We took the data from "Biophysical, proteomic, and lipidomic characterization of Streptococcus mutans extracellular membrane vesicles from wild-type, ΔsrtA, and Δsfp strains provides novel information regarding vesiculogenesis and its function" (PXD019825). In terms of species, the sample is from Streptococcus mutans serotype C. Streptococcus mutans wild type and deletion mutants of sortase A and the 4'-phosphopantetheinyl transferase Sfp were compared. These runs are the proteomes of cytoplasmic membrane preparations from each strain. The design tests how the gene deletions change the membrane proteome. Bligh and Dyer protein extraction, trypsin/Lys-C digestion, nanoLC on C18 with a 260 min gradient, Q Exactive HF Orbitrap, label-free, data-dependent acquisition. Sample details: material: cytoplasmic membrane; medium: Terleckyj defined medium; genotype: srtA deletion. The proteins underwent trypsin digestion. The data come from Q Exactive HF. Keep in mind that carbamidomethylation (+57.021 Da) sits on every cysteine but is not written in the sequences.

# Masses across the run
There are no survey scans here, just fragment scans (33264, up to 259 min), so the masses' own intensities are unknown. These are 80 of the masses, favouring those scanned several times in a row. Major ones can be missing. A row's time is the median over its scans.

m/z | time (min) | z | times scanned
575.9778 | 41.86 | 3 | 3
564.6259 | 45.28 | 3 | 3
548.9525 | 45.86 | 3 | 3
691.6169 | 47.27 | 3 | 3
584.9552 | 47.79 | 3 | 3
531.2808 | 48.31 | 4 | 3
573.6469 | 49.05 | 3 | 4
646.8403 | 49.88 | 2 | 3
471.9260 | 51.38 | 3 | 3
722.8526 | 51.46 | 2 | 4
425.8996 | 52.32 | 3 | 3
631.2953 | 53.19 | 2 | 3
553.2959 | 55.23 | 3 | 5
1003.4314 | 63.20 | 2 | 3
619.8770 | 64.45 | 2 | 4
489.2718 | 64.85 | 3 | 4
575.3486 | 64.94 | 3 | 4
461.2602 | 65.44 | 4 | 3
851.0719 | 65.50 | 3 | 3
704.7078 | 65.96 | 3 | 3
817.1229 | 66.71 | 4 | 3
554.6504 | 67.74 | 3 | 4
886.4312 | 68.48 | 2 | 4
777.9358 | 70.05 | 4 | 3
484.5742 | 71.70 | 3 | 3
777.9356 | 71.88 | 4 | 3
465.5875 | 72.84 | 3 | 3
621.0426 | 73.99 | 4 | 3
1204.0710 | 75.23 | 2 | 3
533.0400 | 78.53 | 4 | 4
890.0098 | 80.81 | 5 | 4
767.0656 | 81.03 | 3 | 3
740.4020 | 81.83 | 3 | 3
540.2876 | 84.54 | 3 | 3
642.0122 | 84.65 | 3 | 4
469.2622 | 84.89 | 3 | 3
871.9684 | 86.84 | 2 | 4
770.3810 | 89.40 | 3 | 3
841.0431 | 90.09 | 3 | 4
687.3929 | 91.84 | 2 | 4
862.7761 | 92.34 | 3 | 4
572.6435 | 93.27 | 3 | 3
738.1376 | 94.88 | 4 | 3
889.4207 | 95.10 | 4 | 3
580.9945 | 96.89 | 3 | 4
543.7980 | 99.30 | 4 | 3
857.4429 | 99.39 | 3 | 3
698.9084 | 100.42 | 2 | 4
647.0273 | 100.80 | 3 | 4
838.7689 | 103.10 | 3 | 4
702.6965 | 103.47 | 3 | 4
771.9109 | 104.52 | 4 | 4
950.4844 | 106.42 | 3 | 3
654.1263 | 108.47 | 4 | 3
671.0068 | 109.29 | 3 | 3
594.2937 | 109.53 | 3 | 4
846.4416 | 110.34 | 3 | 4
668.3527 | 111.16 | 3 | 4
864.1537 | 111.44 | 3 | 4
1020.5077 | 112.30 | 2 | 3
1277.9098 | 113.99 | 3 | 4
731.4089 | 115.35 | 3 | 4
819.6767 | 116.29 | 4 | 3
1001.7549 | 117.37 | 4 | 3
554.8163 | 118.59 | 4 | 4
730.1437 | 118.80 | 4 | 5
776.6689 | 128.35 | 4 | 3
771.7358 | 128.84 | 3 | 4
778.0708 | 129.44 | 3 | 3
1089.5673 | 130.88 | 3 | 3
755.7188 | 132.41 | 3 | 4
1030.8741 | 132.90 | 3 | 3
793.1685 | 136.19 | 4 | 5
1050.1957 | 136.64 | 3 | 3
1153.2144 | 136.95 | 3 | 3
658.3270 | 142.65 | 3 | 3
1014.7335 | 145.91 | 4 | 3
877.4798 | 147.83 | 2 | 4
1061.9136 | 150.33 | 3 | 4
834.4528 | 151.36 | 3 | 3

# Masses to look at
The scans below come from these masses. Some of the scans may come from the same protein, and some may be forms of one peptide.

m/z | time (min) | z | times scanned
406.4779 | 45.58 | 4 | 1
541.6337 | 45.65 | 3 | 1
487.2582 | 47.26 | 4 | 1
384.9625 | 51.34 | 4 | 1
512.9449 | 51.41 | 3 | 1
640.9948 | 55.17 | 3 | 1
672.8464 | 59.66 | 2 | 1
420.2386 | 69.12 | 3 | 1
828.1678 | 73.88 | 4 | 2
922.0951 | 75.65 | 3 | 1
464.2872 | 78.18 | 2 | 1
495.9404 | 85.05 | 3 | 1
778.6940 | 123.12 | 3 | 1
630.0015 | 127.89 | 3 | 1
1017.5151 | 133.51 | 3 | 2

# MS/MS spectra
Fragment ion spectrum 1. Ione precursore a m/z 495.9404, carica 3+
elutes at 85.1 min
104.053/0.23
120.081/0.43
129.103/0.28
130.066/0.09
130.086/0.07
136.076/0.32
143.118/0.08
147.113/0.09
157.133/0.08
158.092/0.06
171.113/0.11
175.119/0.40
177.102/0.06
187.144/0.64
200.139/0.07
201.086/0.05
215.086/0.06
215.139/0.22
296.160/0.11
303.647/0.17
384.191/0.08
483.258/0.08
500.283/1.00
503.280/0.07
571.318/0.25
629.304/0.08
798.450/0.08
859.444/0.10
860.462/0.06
Sequence: TIGFPTANLAPLDR 0.90
Marked peaks:
120.081 → immonium F
143.118 → int. IG-CO
158.092 → y1-NH3
171.113 → int. IG
175.119 → y1
187.144 → a2
215.139 → b2
384.191 → int. PTAN
483.258 → y4-NH3
500.283 → y4
571.318 → y5
798.450 → y7

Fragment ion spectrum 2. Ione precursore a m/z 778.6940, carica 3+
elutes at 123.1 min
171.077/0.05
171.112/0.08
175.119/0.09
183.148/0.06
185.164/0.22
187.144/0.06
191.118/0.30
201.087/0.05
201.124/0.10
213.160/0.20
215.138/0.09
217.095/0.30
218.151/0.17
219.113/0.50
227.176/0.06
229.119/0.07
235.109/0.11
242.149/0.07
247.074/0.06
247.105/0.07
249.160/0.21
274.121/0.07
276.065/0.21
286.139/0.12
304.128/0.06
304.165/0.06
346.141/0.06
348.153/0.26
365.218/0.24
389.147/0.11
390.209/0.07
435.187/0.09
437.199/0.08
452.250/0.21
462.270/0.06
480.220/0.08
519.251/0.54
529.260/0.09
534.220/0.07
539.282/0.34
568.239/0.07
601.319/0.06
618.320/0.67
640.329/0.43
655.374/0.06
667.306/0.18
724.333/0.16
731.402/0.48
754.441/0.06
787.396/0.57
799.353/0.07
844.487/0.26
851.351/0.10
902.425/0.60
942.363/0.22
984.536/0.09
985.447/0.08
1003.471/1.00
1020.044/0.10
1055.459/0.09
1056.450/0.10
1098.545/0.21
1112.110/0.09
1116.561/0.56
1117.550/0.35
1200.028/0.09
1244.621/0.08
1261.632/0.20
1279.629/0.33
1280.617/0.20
Sequence: FAEYGVDCLYLTDFTSSFAK 0.99
Marked peaks:
187.144 → int. LT-CO
191.118 → a2
201.087 → int. AE
201.124 → y2-NH3
215.138 → int. LT
217.095 → int. SF-H2O
218.151 → y2
219.113 → b2
235.109 → int. SF
274.121 → int. CL
276.065 → int. DC
348.153 → b3
365.218 → y3
389.147 → int. DCL
435.187 → int. YGVD
452.250 → y4
539.282 → y5
568.239 → b5
640.329 → y6
667.306 → b6
787.396 → y7
902.425 → y8
942.363 → b8
985.447 → y9-H2O
1003.471 → y9
1055.459 → b9
1098.545 → y10-H2O
1116.561 → y10
1279.629 → y11

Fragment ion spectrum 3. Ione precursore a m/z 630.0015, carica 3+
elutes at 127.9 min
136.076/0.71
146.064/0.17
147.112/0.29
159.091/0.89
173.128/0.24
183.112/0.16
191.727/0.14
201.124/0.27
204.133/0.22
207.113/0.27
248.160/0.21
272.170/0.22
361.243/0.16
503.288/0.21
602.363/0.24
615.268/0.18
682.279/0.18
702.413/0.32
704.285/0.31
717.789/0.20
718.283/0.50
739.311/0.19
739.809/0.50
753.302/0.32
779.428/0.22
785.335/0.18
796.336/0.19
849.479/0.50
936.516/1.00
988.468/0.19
Sequence: MSFTTALSLSFNNLLTK 0.90
Marked peaks:
147.112 → y1
248.160 → y2
361.243 → y3
702.413 → y6
849.479 → y7
936.516 → y8

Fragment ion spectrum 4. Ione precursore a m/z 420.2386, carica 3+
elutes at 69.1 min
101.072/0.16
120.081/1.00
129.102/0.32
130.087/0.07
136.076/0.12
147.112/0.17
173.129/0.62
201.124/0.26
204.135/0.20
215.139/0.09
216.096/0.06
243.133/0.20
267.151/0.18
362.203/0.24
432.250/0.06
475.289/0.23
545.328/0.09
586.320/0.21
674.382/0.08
Sequence: SLLEAAAQLSQK 0.90
Marked peaks:
101.072 → immonium Q
129.102 → y1-H2O
130.087 → y1-NH3
147.112 → y1
173.129 → a2
201.124 → b2
215.139 → int. LE-CO
216.096 → int. SQ
243.133 → int. LE
362.203 → y3
475.289 → y4
586.320 → y5-NH3
674.382 → y6

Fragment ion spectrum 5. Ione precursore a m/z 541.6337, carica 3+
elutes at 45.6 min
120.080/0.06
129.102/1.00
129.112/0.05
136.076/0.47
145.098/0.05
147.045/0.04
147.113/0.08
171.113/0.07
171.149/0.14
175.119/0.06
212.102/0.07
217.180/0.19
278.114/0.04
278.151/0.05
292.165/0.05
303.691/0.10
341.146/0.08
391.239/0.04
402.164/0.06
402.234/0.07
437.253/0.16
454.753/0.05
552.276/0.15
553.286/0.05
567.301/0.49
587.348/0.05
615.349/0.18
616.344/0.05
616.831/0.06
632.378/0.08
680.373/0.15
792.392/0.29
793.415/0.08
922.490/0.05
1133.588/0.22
Sequence: YKVVPNEIKDYVR 0.99
Marked peaks:
129.112 → immonium R
136.076 → immonium Y
175.119 → y1
292.165 → b2
341.146 → int. PNE
391.239 → b3
437.253 → y3
552.276 → y4
567.301 → y9++
587.348 → b5
616.831 → y10++
680.373 → y5
922.490 → y7
1133.588 → y9

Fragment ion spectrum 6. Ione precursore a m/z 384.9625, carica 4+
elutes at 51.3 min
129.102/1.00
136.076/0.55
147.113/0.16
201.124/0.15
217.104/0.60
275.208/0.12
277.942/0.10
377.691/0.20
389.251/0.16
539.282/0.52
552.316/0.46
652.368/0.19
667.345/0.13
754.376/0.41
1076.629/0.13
Sequence: EALKDLISDYNKK 0.99
Marked peaks:
129.102 → y1-H2O
136.076 → immonium Y
147.113 → y1
201.124 → int. IS
275.208 → y2
377.691 → y6++
389.251 → y3
539.282 → b5-H2O
552.316 → y4
652.368 → b6-H2O
667.345 → y5
754.376 → y6

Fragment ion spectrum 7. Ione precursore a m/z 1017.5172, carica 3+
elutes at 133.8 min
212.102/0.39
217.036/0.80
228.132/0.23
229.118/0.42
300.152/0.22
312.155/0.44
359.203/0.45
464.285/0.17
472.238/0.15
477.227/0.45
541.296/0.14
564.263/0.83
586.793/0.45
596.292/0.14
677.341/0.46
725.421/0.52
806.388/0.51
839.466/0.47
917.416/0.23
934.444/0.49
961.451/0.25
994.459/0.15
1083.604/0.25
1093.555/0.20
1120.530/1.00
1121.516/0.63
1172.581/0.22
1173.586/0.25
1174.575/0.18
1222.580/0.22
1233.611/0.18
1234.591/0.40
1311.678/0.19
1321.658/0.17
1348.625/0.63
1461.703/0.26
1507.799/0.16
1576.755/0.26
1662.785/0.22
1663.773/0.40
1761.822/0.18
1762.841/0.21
Sequence: DLKDTSTSIQTVVSNLDIWQELSSNEK 0.90
Marked peaks:
228.132 → int. NL
229.118 → b2
472.238 → b4
477.227 → y4
564.263 → y5
586.793 → b11-H2O++
677.341 → y6
806.388 → y7
917.416 → y8-NH3
934.444 → y8
1093.555 → y19-NH3++
1120.530 → y9
1172.581 → b11-H2O
1173.586 → b11-NH3
1233.611 → y10
1348.625 → y11
1461.703 → y12
1662.785 → y14

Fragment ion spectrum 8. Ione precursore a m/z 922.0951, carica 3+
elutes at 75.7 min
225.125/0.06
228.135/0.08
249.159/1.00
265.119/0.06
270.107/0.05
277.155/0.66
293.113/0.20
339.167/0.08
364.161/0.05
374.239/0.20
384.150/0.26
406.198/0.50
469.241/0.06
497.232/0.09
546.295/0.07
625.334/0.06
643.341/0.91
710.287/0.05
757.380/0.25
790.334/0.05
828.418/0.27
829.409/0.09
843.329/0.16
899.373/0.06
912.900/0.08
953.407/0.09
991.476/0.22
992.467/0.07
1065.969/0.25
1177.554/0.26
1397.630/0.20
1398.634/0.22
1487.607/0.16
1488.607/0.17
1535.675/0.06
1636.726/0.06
Sequence: unidentified
A peptide near this m/z would explain some peaks: LYELNPEHMTHGYWYANPGDNIK (3+), giving b2 277.155, y3 374.239, b3 406.198, y6 643.341, y7 757.380, y8 828.418

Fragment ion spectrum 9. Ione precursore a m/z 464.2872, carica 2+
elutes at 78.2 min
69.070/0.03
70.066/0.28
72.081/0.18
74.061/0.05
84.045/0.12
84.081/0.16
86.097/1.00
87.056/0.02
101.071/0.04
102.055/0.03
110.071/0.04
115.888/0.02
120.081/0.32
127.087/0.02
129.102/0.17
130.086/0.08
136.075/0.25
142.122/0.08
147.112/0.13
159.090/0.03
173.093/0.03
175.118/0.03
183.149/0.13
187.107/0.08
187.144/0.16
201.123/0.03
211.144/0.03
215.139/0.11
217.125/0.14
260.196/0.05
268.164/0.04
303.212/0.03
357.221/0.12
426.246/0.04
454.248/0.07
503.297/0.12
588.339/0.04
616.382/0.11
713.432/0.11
Sequence: LTPLGWLK 0.99
Marked peaks:
70.066 → immonium P
74.061 → immonium T
84.081 → immonium K-NH3
86.097 → immonium L/I
129.102 → y1-H2O
130.086 → y1-NH3
147.112 → y1
159.090 → immonium W
183.149 → int. PL-CO
187.144 → a2
211.144 → int. PL
215.139 → b2
260.196 → y2
268.164 → int. PLG
357.221 → y6++
454.248 → int. PLGW
503.297 → y4
616.382 → y5
713.432 → y6

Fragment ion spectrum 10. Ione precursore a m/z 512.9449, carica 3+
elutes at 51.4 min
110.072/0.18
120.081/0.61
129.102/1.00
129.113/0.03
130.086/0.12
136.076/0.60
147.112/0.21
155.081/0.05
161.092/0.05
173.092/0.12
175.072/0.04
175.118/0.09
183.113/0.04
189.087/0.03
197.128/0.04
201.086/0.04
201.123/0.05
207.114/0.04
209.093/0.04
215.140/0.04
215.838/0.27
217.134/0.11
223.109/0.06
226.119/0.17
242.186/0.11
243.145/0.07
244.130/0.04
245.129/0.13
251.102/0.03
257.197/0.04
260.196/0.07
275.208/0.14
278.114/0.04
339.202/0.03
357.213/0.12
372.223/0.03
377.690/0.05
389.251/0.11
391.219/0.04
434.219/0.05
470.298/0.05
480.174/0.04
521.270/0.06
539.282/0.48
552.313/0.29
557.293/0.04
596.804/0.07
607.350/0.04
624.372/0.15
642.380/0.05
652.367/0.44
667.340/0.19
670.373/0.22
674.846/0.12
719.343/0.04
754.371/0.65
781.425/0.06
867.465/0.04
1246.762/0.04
Same neutral mass as scan 6, in a different charge state and at about the same time. Recurring here: scan 6's y1, y2, y3, y4, y5, y6 and y6++.
Sequence: EALKDLISDYNKK 0.99
Marked peaks:
129.102 → y1-H2O
130.086 → y1-NH3
136.076 → immonium Y
147.112 → y1
173.092 → a2
183.113 → int. IS-H2O
201.086 → b2
201.123 → int. IS
242.186 → int. LK
243.145 → int. NK
244.130 → int. KD
257.197 → y2-H2O
275.208 → y2
278.114 → int. YN
357.213 → int. LKD
372.223 → y3-NH3
377.690 → y6++
389.251 → y3
470.298 → int. LKDL
480.174 → int. SDYN
539.282 → b5-H2O
552.313 → y4
557.293 → b5
642.380 → a6
652.367 → b6-H2O
667.340 → y5
670.373 → b6
754.371 → y6
867.465 → y7

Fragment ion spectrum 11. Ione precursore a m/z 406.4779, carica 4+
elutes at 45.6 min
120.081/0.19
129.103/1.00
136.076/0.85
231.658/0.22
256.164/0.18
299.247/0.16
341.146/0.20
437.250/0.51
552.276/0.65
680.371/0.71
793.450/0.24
The same neutral mass as scan 5, in a different charge state and at about the same time. Recurring here: scan 5's y3, y4 and y5.
Sequence: YKVVPNEIKDYVR 0.90
Marked peaks:
136.076 → immonium Y
341.146 → int. PNE
437.250 → y3
552.276 → y4
680.371 → y5
793.450 → y6

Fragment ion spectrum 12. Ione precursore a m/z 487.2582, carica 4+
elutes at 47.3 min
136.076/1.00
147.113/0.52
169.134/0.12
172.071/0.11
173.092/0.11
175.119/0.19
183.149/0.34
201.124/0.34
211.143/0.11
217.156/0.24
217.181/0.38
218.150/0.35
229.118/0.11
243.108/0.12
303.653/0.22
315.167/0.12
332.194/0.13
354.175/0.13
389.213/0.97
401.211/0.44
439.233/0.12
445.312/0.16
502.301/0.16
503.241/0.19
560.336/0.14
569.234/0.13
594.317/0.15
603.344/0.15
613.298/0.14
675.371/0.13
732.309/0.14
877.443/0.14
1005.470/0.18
Sequence: KDLANYYHPIQTLGNAK 0.90
Marked peaks:
136.076 → immonium Y
147.113 → y1
172.071 → int. GN
183.149 → int. PI-CO
201.124 → y2-NH3
211.143 → int. PI
218.150 → y2
229.118 → int. DL
243.108 → int. GNA
315.167 → y3-NH3
332.194 → y3
389.213 → y4
502.301 → y5
503.241 → b8++
603.344 → y6
1005.470 → b8

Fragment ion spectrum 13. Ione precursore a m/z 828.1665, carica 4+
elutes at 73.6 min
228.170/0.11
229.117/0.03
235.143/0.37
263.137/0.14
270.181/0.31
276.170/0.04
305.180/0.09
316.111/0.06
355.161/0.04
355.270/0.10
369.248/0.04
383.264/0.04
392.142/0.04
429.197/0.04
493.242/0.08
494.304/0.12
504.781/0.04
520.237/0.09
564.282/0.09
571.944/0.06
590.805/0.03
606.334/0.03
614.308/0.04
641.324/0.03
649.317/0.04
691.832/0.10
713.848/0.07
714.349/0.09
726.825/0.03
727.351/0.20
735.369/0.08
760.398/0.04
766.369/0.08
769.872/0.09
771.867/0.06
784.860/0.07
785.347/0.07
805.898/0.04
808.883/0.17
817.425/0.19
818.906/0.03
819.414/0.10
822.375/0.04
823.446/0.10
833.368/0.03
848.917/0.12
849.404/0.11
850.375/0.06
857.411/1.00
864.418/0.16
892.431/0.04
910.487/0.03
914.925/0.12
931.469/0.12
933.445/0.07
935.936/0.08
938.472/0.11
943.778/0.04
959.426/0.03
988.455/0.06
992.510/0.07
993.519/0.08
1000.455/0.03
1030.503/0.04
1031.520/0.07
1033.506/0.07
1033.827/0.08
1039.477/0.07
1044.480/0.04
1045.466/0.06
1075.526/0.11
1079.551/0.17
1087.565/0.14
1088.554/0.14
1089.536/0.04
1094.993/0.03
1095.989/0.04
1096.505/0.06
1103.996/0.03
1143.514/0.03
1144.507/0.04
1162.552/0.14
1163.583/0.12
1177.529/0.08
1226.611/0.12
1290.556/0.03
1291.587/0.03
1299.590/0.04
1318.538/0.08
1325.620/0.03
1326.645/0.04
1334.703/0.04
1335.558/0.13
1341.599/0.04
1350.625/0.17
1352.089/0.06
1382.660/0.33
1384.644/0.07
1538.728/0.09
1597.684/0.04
Sequence: IVGIVKPQEGTTSESSSAGVGYSHDLTDYLAK 0.99
Marked peaks:
270.181 → b3
355.161 → int. PQE
355.270 → a4
369.248 → int. VGIV
383.264 → b4
494.304 → y4
691.832 → y12++
769.872 → y14++
823.446 → y7
848.917 → y16++
892.431 → y17++
935.936 → y18++
938.472 → y8
1000.455 → y19++
1031.520 → b30+++
1075.526 → y9
1162.552 → y10
1325.620 → y11
1341.599 → y26-H2O++
1350.625 → y26++
1382.660 → y12
1538.728 → y14

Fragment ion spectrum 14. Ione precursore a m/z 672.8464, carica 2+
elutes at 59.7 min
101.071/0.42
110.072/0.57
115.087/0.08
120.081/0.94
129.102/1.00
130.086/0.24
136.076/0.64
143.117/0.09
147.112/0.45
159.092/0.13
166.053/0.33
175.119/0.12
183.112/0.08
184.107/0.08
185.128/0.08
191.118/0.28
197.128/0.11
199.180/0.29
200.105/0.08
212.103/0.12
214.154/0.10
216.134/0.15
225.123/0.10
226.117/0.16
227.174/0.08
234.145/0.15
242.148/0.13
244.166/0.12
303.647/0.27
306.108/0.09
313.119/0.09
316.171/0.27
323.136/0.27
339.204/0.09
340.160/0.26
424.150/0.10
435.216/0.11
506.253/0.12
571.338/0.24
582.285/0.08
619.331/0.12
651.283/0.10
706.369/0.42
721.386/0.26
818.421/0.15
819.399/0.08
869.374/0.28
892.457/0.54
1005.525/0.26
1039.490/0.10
Sequence: NPQLWSLASNSK 0.99
Marked peaks:
101.071 → immonium Q
129.102 → y1-H2O
130.086 → y1-NH3
147.112 → y1
159.092 → immonium W
184.107 → a2
212.103 → b2
216.134 → y2-H2O
234.145 → y2
323.136 → b3-NH3
340.160 → b3
435.216 → y4
506.253 → y5
619.331 → y6
706.369 → y7
892.457 → y8
1005.525 → y9

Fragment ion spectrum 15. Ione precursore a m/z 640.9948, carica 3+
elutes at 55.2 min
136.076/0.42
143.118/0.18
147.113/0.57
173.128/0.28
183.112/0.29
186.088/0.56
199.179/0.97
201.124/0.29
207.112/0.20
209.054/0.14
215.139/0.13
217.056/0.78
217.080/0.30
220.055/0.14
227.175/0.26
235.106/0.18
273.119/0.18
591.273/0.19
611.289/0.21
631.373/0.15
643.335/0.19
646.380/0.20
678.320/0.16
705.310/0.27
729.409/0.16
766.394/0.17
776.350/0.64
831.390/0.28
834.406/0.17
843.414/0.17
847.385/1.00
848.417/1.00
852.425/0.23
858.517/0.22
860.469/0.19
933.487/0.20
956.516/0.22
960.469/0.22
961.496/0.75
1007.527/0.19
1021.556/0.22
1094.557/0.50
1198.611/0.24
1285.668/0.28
Sequence: SSNKNFIGLLAANSNENK 0.99
Marked peaks:
147.113 → y1
273.119 → int. ANS
591.273 → y5
678.320 → b6
705.310 → y6
766.394 → b15++
776.350 → y7
831.390 → b8-NH3
847.385 → y8
848.417 → b8
960.469 → y9
961.496 → b9

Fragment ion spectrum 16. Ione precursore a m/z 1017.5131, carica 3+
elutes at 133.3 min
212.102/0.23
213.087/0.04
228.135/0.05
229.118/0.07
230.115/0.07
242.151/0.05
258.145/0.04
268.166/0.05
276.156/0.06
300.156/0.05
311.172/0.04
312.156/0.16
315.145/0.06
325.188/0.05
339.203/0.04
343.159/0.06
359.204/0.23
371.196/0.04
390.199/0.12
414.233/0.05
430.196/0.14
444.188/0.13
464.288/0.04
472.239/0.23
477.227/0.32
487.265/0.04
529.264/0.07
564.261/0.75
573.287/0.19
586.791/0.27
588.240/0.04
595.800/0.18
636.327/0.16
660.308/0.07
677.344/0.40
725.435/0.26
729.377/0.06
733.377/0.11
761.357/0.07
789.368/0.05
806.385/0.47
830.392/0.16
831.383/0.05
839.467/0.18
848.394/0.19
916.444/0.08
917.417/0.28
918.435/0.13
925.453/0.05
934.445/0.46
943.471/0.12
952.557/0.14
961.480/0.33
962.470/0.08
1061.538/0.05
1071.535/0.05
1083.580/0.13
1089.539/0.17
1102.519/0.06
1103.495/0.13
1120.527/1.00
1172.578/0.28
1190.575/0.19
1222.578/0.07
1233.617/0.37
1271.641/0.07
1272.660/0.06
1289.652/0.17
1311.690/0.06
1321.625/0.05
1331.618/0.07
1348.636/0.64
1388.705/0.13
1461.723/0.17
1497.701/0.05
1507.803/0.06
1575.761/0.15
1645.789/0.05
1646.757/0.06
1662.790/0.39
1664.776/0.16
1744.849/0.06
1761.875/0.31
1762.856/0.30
Same precursor as scan 7. Shared peaks include scan 7's y6, y7, y8, y9, y10, y11, y12 and y14.
Sequence: DLKDTSTSIQTVVSNLDIWQELSSNEK 0.99
Marked peaks:
228.135 → int. NL
229.118 → b2
230.115 → y4-H2O++
242.151 → int. IQ
258.145 → y2-H2O
276.156 → y2
315.145 → int. WQ
339.203 → b3-H2O
343.159 → int. NLD
390.199 → y3
414.233 → int. VSNL
444.188 → int. WQE
472.239 → b4
477.227 → y4
564.261 → y5
573.287 → b5
586.791 → b11-H2O++
595.800 → b11++
636.327 → b12-H2O++
660.308 → b6
677.344 → y6
729.377 → b14-H2O++
761.357 → b7
789.368 → y7-NH3
806.385 → y7
830.392 → b8-H2O
831.383 → b8-NH3
848.394 → b8
916.444 → y8-H2O
917.417 → y8-NH3
934.445 → y8
943.471 → b9-H2O
961.480 → b9
1061.538 → a10
1071.535 → b10-H2O
1089.539 → b10
1102.519 → y9-H2O
1103.495 → y9-NH3
1120.527 → y9
1172.578 → b11-H2O
1190.575 → b11
1233.617 → y10
1271.641 → b12-H2O
1289.652 → b12
1331.618 → y11-NH3
1348.636 → y11
1388.705 → b13
1461.723 → y12
1575.761 → y13
1645.789 → y14-NH3
1662.790 → y14
1744.849 → y15-NH3
1761.875 → y15

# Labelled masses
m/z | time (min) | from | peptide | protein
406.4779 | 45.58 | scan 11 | YKVVPNEIKDYVR | Oxaloacetate decarboxylase subunit alpha (A0AAX1K426)
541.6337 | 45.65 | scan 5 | YKVVPNEIKDYVR | Oxaloacetate decarboxylase subunit alpha (A0AAX1K426)
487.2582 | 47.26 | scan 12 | KDLANYYHPIQTLGNAK | Transmembrane protein (Q8DRZ1)
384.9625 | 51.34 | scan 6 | EALKDLISDYNKK | ATP-binding cassette domain-containing protein (A0AAX1K491)
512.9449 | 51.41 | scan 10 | EALKDLISDYNKK | ATP-binding cassette domain-containing protein (A0AAX1K491)
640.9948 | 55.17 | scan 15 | SSNKNFIGLLAANSNENK | ATP-binding cassette domain-containing protein (A0AAX1K491)
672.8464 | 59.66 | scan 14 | NPQLWSLASNSK | Transmembrane protein (Q8DRZ1)
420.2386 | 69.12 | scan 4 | SLLEAAAQLSQK | recN
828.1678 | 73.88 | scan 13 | IVGIVKPQEGTTSESSSAGVGYSHDLTDYLAK | ATP-binding cassette domain-containing protein (A0AAX1K491)
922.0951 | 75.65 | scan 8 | unlabelled | -
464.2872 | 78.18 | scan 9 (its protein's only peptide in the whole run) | LTPLGWLK | Nicotinamide mononucleotide transporter (A0AAX1K4H6) (rests on one peptide)
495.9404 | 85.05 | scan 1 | TIGFPTANLAPLDR | Riboflavin biosynthesis protein (A0AAX1K3T6)
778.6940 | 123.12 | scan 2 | FAEYGVDCLYLTDFTSSFAK | Riboflavin biosynthesis protein (A0AAX1K3T6)
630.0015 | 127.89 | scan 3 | MSFTTALSLSFNNLLTK | ATP-binding cassette domain-containing protein (A0AAX1K491)
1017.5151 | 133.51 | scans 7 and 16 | DLKDTSTSIQTVVSNLDIWQELSSNEK | ATP-binding cassette domain-containing protein (A0AAX1K491)

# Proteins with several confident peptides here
- Scans 1 and 2: 2 peptides of Riboflavin biosynthesis protein (IGS65_002560, A0AAX1K3T6). These scans cover residues 84-103 and 201-214 of its 306 residues.
- Scans 3, 6, 7, 10, 13, 15 and 16: 5 peptides of ATP-binding cassette domain-containing protein (IGS65_001580, A0AAX1K491). These scans cover residues 242-258, 308-325, 406-432, 539-570 and 667-679 of its 842 residues.
- Scans 12 and 14: 2 peptides of Transmembrane protein (SMU_2064c, Q8DRZ1). These scans cover residues 628-644 and 771-782 of its 932 residues.